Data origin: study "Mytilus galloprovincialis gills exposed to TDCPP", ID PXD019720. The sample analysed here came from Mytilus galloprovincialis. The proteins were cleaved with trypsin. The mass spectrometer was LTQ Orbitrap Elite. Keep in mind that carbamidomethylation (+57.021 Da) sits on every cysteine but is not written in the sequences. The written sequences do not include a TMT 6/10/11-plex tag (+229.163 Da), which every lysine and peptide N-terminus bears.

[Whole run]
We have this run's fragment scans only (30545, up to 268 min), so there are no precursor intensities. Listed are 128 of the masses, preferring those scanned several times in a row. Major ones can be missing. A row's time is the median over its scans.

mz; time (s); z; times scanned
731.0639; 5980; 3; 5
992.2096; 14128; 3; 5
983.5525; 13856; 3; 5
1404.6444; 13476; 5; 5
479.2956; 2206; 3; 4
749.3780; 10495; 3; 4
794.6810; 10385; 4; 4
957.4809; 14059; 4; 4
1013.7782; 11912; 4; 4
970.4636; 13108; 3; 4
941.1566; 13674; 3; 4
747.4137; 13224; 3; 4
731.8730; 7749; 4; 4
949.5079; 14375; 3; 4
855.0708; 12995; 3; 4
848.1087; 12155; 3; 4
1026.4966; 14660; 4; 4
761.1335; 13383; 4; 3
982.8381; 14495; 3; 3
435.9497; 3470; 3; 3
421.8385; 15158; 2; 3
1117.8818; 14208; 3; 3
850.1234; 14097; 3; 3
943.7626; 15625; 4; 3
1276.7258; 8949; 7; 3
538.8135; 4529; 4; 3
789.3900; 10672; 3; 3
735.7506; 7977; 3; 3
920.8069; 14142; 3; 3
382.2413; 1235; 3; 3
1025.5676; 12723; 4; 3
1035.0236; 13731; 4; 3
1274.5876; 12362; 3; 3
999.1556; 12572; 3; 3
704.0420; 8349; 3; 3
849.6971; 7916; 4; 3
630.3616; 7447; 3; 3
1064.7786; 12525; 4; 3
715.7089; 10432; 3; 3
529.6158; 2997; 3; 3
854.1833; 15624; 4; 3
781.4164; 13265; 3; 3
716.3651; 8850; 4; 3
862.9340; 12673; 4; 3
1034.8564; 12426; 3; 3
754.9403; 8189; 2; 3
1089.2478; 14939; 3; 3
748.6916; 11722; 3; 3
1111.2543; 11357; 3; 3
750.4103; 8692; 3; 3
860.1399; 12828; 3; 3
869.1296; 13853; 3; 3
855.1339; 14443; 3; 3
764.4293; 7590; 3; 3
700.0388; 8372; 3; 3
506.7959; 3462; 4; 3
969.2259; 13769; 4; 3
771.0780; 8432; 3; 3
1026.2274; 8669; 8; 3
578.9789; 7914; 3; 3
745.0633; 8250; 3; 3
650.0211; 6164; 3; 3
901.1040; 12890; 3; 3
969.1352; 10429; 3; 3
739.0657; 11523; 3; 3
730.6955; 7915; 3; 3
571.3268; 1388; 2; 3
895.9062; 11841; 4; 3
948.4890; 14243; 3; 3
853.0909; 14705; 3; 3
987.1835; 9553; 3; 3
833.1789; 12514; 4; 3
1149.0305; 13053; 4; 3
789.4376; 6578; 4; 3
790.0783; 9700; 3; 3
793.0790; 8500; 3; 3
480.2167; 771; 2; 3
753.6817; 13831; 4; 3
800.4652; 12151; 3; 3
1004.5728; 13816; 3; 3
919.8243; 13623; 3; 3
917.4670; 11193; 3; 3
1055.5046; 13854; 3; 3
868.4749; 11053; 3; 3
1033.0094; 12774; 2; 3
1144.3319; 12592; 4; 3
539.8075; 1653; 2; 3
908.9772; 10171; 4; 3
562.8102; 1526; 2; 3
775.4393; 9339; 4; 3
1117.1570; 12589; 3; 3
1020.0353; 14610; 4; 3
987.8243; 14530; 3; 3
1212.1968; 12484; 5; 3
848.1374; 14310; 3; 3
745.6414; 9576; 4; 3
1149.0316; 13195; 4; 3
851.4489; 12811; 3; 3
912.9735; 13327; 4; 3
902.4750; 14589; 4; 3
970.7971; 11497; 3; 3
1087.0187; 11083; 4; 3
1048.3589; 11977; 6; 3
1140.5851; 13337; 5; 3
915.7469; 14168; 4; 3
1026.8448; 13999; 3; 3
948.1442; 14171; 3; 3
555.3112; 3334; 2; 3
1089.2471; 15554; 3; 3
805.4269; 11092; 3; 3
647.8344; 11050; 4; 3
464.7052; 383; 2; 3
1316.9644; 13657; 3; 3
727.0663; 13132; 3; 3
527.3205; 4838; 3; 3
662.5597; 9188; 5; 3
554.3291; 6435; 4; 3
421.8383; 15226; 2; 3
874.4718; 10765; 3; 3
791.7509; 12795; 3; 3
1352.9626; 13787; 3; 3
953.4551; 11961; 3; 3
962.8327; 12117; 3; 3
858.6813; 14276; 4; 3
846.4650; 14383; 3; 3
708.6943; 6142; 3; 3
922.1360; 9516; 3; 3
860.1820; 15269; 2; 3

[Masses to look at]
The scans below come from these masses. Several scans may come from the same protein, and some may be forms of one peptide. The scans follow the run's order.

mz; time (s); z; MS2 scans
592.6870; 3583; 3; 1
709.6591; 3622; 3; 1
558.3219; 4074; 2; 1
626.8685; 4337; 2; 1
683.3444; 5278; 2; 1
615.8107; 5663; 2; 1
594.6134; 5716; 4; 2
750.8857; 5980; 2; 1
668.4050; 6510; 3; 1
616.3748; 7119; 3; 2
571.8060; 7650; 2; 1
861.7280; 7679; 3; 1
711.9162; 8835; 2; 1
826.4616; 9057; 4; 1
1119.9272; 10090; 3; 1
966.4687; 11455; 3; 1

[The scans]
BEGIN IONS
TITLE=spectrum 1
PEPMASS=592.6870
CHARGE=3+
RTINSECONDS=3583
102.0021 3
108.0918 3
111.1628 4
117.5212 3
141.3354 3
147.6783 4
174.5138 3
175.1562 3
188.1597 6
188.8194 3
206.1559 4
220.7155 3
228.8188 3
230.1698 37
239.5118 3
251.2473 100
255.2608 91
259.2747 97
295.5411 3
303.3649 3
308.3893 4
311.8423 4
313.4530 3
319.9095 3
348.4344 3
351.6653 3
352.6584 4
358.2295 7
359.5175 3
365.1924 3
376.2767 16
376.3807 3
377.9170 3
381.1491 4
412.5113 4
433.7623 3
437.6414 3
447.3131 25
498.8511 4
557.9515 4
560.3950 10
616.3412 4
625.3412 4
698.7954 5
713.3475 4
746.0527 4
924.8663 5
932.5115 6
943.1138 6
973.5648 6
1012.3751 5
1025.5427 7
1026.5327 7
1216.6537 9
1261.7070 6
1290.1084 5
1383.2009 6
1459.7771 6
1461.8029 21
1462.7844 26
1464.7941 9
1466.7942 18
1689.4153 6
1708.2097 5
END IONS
Marked peaks: intact tag (230.1698); b1 (358.2295); y1 (376.2767); y2 (447.3131); y3 (560.3950); y6 (932.5115); b4 (973.5648); b6 (1216.6537)
Candidates:
* QKEENEIAK (confidence 90%)
From: Dynein intermediate chain 1, axonemal (MGAL_10B006669, A0A8B6GJK9)

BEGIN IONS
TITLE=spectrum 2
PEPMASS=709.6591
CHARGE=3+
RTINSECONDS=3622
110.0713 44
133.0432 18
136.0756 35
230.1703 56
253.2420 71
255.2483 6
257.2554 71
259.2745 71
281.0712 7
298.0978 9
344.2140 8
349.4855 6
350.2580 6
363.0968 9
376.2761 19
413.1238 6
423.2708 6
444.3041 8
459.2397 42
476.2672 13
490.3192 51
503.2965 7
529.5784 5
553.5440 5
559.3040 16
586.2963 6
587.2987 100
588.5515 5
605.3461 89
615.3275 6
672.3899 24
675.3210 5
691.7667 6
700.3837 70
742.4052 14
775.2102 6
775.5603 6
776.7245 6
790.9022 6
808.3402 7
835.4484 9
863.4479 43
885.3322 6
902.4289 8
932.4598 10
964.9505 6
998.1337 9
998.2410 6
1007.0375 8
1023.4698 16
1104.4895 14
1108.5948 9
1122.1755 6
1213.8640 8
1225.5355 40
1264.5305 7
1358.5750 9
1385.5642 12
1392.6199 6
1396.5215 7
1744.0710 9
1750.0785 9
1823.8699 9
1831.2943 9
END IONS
Marked peaks: imm H (110.0713); imm C(cam) (133.0432); imm Y (136.0756); intact tag (230.1703); internal-CH (298.0978); b1 (344.2140); internal-CSD (363.0968); y1 (376.2761); internal-DCH (413.1238); b2 (459.2397); y2 (490.3192); a3 (559.3040); b3 (587.2987); y3 (605.3461); a4 (672.3899); b4 (700.3837); y4 (742.4052); a5 (835.4484); b5 (863.4479); y5 (902.4289); b6 (1023.4698); y7 (1104.4895); b8 (1225.5355); y8 (1264.5305); b9 (1385.5642)
Candidates:
* NDQIYCSDCHDNK (confidence 99%)
From: Uncharacterized protein (MGAL_10B031643, A0A8B6FV73)

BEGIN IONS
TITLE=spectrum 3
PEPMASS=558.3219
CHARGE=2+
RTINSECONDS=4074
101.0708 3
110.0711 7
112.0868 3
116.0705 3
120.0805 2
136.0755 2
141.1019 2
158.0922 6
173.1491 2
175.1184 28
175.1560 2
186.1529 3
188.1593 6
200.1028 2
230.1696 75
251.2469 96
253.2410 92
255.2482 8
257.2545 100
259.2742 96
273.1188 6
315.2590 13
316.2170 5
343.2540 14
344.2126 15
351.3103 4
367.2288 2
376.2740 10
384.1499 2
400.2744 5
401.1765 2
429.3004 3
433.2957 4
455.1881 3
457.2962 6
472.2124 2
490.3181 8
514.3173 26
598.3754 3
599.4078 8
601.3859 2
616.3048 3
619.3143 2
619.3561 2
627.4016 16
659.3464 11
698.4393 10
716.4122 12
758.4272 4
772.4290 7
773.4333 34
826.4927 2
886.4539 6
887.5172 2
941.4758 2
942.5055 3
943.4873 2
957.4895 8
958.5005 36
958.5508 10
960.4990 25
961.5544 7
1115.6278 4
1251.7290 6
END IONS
Marked peaks: imm Q (101.0708); imm R-NH3 (112.0868); y1-NH3 (158.0922); y1 (175.1184); intact tag (230.1696); y2-NH3 (273.1188); a1 (316.2170); b1 (344.2126); y3-NH3 (401.1765); a2 (429.3004); b2 (457.2962); y4-NH3 (472.2124); b3 (514.3173); a4 (599.4078); b4 (627.4016); y6 (659.3464); b5 (698.4393); y7 (772.4290); b6 (826.4927); prec (1115.6278)
Candidates:
* NLGIAQDR (confidence 99%)
From: L-dopachrome isomerase (MGAL_10B024799, A0A8B6E3V3)

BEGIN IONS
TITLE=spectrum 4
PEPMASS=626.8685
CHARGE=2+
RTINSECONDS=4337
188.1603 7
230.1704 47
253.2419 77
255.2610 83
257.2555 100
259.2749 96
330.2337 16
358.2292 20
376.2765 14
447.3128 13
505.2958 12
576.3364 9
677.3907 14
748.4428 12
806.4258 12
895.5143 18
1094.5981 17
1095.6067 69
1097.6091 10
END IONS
Marked peaks: intact tag (230.1704); a1 (330.2337); b1 (358.2292); y1 (376.2765); y2 (447.3128); b2 (505.2958); b3 (576.3364); b4 (677.3907); y5 (748.4428); b5 (806.4258); y6 (895.5143)
Candidates:
* QFATEAK (confidence 99%)
From: Betaine-homocysteine S-methyltransferase (MGAL_10B076856, A0A8B6E202)

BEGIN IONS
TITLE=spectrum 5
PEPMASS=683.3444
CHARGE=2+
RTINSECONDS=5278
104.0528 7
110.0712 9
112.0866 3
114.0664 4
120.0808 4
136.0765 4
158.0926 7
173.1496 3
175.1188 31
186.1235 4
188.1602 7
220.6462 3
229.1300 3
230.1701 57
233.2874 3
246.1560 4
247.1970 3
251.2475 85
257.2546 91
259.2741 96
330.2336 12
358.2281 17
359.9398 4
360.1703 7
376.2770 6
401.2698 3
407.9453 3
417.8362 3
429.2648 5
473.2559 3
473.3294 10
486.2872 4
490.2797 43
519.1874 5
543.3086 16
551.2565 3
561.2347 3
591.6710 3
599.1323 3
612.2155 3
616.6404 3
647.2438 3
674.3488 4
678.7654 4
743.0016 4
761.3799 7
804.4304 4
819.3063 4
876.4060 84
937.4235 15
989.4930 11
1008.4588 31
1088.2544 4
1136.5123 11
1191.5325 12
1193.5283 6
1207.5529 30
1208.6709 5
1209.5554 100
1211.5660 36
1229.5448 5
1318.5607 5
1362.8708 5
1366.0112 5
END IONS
Marked peaks: imm M (104.0528); imm R-NH3 (112.0866); y1-NH3 (158.0926); y1 (175.1188); y2-NH3 (229.1300); intact tag (230.1701); y2 (246.1560); a1 (330.2336); b1 (358.2281); y3-NH3 (360.1703); a2 (401.2698); b2 (429.2648); y4-NH3 (473.2559); b3 (486.2872); y4 (490.2797); b4 (543.3086); b5 (674.3488); b6 (761.3799); b7 (876.4060); y9 (937.4235); b8 (989.4930); y10 (1008.4588)
Candidates:
* QAGGMSDIMAR (confidence 99%)
From: Dynein intermediate chain 1, axonemal (MGAL_10B006669, A0A8B6GJK9)

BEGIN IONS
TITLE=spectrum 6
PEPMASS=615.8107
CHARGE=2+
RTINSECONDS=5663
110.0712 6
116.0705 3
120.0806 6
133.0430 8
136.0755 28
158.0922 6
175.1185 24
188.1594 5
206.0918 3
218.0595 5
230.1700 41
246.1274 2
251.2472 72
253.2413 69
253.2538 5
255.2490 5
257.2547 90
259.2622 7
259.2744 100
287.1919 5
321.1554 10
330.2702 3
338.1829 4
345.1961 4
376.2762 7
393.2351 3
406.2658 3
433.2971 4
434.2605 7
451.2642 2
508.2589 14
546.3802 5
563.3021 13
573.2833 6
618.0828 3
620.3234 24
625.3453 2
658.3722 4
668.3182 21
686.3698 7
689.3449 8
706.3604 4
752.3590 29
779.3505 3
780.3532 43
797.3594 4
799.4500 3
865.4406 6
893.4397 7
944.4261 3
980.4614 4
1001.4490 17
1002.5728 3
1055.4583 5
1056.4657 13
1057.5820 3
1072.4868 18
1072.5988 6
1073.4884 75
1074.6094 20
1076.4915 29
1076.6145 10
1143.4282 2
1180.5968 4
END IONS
Marked peaks: imm F (120.0806); imm C(cam) (133.0430); imm Y (136.0755); y1-NH3 (158.0922); y1 (175.1185); intact tag (230.1700); b1 (287.1919); y2-NH3 (321.1554); y2 (338.1829); a2 (406.2658); b2 (434.2605); y3 (451.2642); b3 (563.3021); b4 (620.3234); y5 (668.3182); a5 (752.3590); y6-H2O (779.3505); b5 (780.3532); y6 (797.3594); a6 (865.4406); b6 (893.4397); y7 (944.4261)
Candidates:
* GFEGCIYR (confidence 99%)
From: Contactin associated protein-like 2 (MGAL_10B056265, A0A8B6CA87)
Likely interfering peptide: DNNLLGK [z=2] - y1 (376.2762); y2 (433.2971); y3 (546.3802); b3 (573.2833); b4 (686.3698); b5 (799.4500)

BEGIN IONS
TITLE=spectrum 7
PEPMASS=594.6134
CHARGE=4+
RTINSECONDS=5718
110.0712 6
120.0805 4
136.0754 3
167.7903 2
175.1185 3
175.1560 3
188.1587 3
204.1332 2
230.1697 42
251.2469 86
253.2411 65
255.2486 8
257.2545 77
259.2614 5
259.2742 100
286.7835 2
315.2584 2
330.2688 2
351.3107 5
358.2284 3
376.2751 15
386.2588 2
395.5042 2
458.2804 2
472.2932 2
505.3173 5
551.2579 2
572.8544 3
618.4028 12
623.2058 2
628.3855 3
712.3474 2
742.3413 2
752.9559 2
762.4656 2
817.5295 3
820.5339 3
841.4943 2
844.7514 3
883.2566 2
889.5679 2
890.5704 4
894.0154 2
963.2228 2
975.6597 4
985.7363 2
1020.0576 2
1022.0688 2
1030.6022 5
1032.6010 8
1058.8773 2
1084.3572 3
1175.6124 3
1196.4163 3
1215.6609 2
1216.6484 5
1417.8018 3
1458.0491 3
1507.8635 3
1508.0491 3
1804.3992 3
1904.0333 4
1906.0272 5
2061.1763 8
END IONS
Compared with scan 1, the neutral mass is about 599.39 Da heavier. Shared peaks include that scan's b1, b6 and y1.
Marked peaks: intact tag (230.1697); b1 (358.2284); y1 (376.2751); y2 (505.3173); y3 (618.4028); y4 (975.6597); b6 (1216.6484)
Candidates:
* QKEENEIAKLEK (confidence 90%)
From: Dynein intermediate chain 1, axonemal (MGAL_10B006669, A0A8B6GJK9)

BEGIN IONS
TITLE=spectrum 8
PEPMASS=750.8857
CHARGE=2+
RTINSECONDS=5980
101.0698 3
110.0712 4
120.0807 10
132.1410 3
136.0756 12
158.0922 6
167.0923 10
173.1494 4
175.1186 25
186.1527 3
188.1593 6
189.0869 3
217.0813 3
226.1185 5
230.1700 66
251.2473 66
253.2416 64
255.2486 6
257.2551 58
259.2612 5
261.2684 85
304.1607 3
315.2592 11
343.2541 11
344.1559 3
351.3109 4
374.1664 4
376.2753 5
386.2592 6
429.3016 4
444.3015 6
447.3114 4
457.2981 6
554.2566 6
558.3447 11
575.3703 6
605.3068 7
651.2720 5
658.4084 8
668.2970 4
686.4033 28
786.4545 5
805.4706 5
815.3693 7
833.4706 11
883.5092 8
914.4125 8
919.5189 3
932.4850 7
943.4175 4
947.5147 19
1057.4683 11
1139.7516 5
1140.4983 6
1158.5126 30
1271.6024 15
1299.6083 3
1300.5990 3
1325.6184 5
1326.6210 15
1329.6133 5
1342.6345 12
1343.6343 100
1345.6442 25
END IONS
Marked peaks: imm Q (101.0698); imm F (120.0807); imm Y (136.0756); y1-NH3 (158.0922); y1 (175.1186); intact tag (230.1700); y2 (304.1607); a1 (315.2592); b1 (343.2541); internal-TNQ (344.1559); y3-NH3 (374.1664); b2 (444.3015); y4 (554.2566); b3 (558.3447); y5-NH3 (651.2720); a4 (658.4084); y5 (668.2970); b4 (686.4033); a5 (805.4706); y6 (815.3693); b5 (833.4706); a6 (919.5189); y7 (943.4175); b6 (947.5147); y8 (1057.4683); y9-H2O (1140.4983); y9 (1158.5126)
Candidates:
* LTNQFNYSER (confidence 99%)
From: Dynein intermediate chain 1, axonemal (MGAL_10B006669, A0A8B6GJK9)

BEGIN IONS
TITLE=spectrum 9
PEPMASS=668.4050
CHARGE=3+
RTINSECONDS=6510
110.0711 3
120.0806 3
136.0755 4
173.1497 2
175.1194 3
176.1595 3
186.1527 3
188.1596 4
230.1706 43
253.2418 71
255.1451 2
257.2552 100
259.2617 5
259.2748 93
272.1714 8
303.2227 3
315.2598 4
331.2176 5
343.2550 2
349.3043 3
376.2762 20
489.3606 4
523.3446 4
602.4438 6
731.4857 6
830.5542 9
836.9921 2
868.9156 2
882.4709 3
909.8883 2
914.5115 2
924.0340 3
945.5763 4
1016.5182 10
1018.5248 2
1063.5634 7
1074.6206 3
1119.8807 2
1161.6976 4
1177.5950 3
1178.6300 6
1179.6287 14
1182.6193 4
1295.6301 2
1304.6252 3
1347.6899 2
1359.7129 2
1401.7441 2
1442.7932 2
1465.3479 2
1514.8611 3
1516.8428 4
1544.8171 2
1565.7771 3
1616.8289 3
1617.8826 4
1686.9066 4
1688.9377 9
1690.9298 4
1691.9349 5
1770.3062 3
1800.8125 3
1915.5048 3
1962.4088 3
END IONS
Marked peaks: intact tag (230.1706); a1 (303.2227); b1 (331.2176); y1 (376.2762); y2 (489.3606); y3 (602.4438); y4 (731.4857); y5 (830.5542); y11^2 (836.9921); y6 (945.5763); y7 (1074.6206); b9 (1401.7441); b10 (1514.8611)
Candidates:
* TGPSKEDVELIK (confidence 90%)
From: U2 small nuclear ribonucleoprotein A (MGAL_10B017429, A0A8B6HLT9)

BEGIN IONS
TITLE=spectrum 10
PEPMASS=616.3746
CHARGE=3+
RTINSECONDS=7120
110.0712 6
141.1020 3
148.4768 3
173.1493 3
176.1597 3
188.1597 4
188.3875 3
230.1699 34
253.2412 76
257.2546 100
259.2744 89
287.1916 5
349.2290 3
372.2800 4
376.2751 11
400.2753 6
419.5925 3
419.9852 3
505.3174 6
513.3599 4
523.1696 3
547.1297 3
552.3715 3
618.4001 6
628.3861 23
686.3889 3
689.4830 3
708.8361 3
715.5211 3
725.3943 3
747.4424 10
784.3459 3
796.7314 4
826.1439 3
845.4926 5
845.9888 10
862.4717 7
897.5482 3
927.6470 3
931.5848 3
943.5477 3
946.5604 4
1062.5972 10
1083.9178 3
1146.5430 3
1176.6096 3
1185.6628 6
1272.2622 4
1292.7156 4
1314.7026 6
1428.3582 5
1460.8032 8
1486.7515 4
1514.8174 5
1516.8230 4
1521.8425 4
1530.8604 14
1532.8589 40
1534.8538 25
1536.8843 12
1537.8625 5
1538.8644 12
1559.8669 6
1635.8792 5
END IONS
Marked peaks: intact tag (230.1699); b1 (287.1916); a2 (372.2800); y1 (376.2751); b2 (400.2753); y2 (505.3174); b3 (513.3599); y3 (618.4001); b4 (628.3861); y4 (747.4424); y5 (862.4717)
Candidates:
* GLLDKDELEK (confidence 90%)
From: Ectoine hydroxylase (MGAL_10B050214, A0A8B6EA29)

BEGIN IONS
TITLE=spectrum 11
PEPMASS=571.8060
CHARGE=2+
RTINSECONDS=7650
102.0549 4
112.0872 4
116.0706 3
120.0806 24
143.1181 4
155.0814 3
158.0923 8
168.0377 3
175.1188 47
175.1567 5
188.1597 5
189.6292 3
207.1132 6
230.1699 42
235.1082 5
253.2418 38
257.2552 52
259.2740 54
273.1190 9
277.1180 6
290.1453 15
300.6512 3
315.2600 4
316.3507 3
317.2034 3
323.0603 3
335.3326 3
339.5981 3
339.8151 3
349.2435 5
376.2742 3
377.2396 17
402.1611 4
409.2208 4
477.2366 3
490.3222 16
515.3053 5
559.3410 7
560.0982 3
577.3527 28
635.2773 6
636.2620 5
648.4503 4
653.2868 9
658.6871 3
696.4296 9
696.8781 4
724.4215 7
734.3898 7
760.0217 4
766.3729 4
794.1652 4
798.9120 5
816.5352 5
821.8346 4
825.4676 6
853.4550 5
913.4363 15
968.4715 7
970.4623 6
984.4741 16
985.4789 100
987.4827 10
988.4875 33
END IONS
Marked peaks: imm E (102.0549); imm R-NH3 (112.0872); imm F (120.0806); y1-NH3 (158.0923); y1 (175.1188); intact tag (230.1699); y2-NH3 (273.1190); y2 (290.1453); a1 (349.2435); b1 (377.2396); y3-NH3 (402.1611); internal-ISFE (477.2366); b2 (490.3222); b3-H2O (559.3410); b3 (577.3527); y5-H2O (635.2773); y5-NH3 (636.2620); y5 (653.2868); a4 (696.4296); b4 (724.4215); y6 (766.3729)
Candidates:
* FISFEDR (confidence 98%)
From: Uncharacterized protein (MGAL_10B031643, A0A8B6FV73)

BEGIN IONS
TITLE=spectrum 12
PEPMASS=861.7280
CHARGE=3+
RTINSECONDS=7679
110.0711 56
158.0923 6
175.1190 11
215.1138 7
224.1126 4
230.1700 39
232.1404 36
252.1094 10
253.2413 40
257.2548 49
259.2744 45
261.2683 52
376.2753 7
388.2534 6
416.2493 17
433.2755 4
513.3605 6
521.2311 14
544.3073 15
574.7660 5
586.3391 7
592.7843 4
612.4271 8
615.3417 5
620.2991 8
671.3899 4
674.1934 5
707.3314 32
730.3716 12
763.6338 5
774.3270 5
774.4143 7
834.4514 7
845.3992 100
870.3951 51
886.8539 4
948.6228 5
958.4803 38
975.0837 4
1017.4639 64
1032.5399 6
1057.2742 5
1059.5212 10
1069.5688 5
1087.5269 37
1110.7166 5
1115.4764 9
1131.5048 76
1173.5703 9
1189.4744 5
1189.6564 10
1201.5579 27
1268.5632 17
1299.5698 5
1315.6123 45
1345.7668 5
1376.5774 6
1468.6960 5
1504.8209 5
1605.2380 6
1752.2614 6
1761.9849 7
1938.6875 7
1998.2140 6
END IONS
Marked peaks: imm H (110.0711); y1-NH3 (158.0923); y1 (175.1190); y2-NH3 (215.1138); internal-NH-CO (224.1126); intact tag (230.1700); y2 (232.1404); internal-NH (252.1094); a1 (388.2534); b1 (416.2493); y5 (521.2311); b2 (544.3073); b3 (615.3417); y6 (620.2991); y7 (707.3314); b4 (730.3716); b5 (845.3992); y8 (870.3951); b6 (958.4803); y9 (1017.4639); b7 (1087.5269); y10 (1131.5048); a8 (1173.5703); b8 (1201.5579); y11 (1268.5632); b9 (1315.6123)
Candidates:
* WQADDLENNHNFYSVSSDGR (confidence 99%)
From: Dynein intermediate chain 1, axonemal (MGAL_10B006669, A0A8B6GJK9)

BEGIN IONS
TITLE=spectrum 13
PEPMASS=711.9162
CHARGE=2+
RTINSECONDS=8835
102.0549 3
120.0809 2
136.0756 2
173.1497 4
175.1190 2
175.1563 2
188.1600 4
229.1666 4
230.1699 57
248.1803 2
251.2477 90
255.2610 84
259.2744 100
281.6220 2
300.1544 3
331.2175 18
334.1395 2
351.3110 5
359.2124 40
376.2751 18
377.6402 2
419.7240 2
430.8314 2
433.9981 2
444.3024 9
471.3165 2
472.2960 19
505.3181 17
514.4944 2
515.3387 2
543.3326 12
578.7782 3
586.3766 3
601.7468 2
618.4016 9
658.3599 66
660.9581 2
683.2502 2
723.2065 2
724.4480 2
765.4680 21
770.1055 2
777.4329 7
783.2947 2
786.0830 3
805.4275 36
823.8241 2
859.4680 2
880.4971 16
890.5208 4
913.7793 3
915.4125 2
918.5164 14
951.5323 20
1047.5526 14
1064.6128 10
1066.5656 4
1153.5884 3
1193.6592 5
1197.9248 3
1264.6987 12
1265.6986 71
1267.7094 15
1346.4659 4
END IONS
Marked peaks: imm E (102.0549); imm F (120.0809); intact tag (230.1699); internal-IAD (300.1544); a1 (331.2175); internal-ADF (334.1395); b1 (359.2124); y1 (376.2751); a2 (444.3024); b2 (472.2960); y2 (505.3181); a3 (515.3387); b3 (543.3326); y3 (618.4016); b4 (658.3599); y4 (765.4680); a5 (777.4329); b5 (805.4275); y5 (880.4971); a6 (890.5208); b6 (918.5164); y6 (951.5323); b7 (1047.5526); y7 (1064.6128)
Candidates:
* EIADFIEK (confidence 99%)
From: L-dopachrome isomerase (MGAL_10B024799, A0A8B6E3V3)

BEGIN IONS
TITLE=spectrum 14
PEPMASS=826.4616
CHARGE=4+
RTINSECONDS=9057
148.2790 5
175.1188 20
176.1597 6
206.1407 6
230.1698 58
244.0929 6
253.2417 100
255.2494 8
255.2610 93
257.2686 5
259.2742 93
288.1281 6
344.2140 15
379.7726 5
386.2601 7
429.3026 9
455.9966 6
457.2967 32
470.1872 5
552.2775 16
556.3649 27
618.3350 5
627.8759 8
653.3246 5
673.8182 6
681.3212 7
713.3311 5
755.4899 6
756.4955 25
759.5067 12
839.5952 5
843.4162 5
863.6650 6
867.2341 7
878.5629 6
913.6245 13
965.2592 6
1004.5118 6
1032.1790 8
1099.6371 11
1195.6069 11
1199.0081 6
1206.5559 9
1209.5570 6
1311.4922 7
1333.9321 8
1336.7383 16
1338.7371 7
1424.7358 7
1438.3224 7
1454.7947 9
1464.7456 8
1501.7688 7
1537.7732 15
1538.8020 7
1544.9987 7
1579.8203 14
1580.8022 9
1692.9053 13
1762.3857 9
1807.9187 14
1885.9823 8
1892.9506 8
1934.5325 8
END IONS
Marked peaks: y1 (175.1188); intact tag (230.1698); b1 (344.2140); a2 (429.3026); b2 (457.2967); internal-PEDQ (470.1872); y4 (552.2775); b3 (556.3649); b7^2 (627.8759); y5 (681.3212); b4 (913.6245); y18^2 (1195.6069); y9 (1336.7383); y11 (1579.8203); y12 (1692.9053); y13 (1807.9187)
Candidates:
* NLVKPEDQLDLNEGQLKEEFTR (confidence 99%)
From: Dynein intermediate chain 1, axonemal (MGAL_10B006669, A0A8B6GJK9)

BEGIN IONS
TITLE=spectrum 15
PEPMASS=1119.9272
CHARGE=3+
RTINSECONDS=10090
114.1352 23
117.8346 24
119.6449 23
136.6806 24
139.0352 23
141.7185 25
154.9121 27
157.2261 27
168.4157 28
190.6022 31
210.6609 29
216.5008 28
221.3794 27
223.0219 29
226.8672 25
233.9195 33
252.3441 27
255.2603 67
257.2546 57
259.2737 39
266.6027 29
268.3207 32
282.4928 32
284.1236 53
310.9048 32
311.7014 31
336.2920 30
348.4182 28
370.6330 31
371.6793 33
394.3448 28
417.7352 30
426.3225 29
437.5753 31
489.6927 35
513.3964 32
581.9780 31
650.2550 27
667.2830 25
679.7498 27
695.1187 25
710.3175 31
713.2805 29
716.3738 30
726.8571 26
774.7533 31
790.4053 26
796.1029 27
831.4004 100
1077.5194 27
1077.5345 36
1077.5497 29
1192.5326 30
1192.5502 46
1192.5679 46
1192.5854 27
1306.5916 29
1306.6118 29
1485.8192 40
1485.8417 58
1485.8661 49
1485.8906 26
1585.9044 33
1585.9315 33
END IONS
Marked peaks: b5 (716.3738); b6 (831.4004); b8 (1077.5345); b9 (1192.5679); b10 (1306.6118); y12 (1485.8661)
Candidates:
* EATGQDFVDNPDAALVINSTGVPDIGKR (confidence 60%)
* other (confidence 40%)
From: Contactin associated protein-like 2 (MGAL_10B056265, A0A8B6CA87), if the peptide is right

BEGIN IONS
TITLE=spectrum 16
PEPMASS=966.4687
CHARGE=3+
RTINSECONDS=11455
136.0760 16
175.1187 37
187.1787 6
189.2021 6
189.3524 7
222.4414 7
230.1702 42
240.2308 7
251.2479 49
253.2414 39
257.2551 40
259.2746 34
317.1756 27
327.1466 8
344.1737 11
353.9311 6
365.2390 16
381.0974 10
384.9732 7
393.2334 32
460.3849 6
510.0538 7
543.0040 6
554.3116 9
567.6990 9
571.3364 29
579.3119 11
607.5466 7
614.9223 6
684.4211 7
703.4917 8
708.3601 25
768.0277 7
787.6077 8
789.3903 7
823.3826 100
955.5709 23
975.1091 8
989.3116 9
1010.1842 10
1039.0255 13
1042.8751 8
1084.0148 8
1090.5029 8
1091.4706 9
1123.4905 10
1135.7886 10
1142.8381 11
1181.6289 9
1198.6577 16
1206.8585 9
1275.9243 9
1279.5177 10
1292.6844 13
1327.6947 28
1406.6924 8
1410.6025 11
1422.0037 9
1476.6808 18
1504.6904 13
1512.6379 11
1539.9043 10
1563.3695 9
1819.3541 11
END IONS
Marked peaks: imm Y (136.0760); y1 (175.1187); intact tag (230.1702); y2-NH3 (344.1737); a1 (365.2390); b1 (393.2334); y4-NH3 (554.3116); y4 (571.3364); b2 (579.3119); y5 (684.4211); b3 (708.3601); b4 (823.3826); y8 (955.5709); y10-NH3 (1181.6289); y10 (1198.6577); y11 (1327.6947)
Candidates:
* YWEDPSDEYRENEGTLLPLWR (confidence 99%)
From: Dynein intermediate chain 1, axonemal (MGAL_10B006669, A0A8B6GJK9)

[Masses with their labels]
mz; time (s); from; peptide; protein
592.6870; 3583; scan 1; QKEENEIAK; Dynein intermediate chain 1, axonemal (A0A8B6GJK9)
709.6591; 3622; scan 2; NDQIYCSDCHDNK; Uncharacterized protein (A0A8B6FV73)
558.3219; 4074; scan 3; NLGIAQDR; L-dopachrome isomerase (A0A8B6E3V3)
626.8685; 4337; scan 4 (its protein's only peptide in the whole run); QFATEAK; Betaine-homocysteine S-methyltransferase (A0A8B6E202) (rests on one peptide)
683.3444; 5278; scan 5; QAGGMSDIMAR; Dynein intermediate chain 1, axonemal (A0A8B6GJK9)
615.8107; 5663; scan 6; GFEGCIYR; Contactin associated protein-like 2 (A0A8B6CA87)
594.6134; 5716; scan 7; QKEENEIAKLEK; Dynein intermediate chain 1, axonemal (A0A8B6GJK9)
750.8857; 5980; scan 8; LTNQFNYSER; Dynein intermediate chain 1, axonemal (A0A8B6GJK9)
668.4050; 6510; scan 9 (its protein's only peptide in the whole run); TGPSKEDVELIK; U2 small nuclear ribonucleoprotein A (A0A8B6HLT9) (rests on one peptide)
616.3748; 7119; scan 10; GLLDKDELEK; Ectoine hydroxylase (A0A8B6EA29)
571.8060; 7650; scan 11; FISFEDR; Uncharacterized protein (A0A8B6FV73)
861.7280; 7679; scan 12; WQADDLENNHNFYSVSSDGR; Dynein intermediate chain 1, axonemal (A0A8B6GJK9)
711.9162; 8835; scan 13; EIADFIEK; L-dopachrome isomerase (A0A8B6E3V3)
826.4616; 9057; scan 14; NLVKPEDQLDLNEGQLKEEFTR; Dynein intermediate chain 1, axonemal (A0A8B6GJK9)
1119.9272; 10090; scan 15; EATGQDFVDNPDAALVINSTGVPDIGKR (uncertain); Contactin associated protein-like 2 (A0A8B6CA87), if the peptide is right
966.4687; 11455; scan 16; YWEDPSDEYRENEGTLLPLWR; Dynein intermediate chain 1, axonemal (A0A8B6GJK9)

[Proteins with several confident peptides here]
- Scans 1, 5, 7, 8, 12, 14 and 16: 7 peptides of Dynein intermediate chain 1, axonemal (MGAL_10B006669, A0A8B6GJK9). These scans cover residues 12-22, 50-71, 187-196, 300-320, 434-453 and 689-700 of its 715 residues.
- Scans 2 and 11: 2 peptides of Uncharacterized protein (MGAL_10B031643, A0A8B6FV73). These scans cover residues 385-397 and 545-551 of its 587 residues.
- Scans 3 and 13: 2 peptides of L-dopachrome isomerase (MGAL_10B024799, A0A8B6E3V3). These scans cover residues 78-93 of its 115 residues.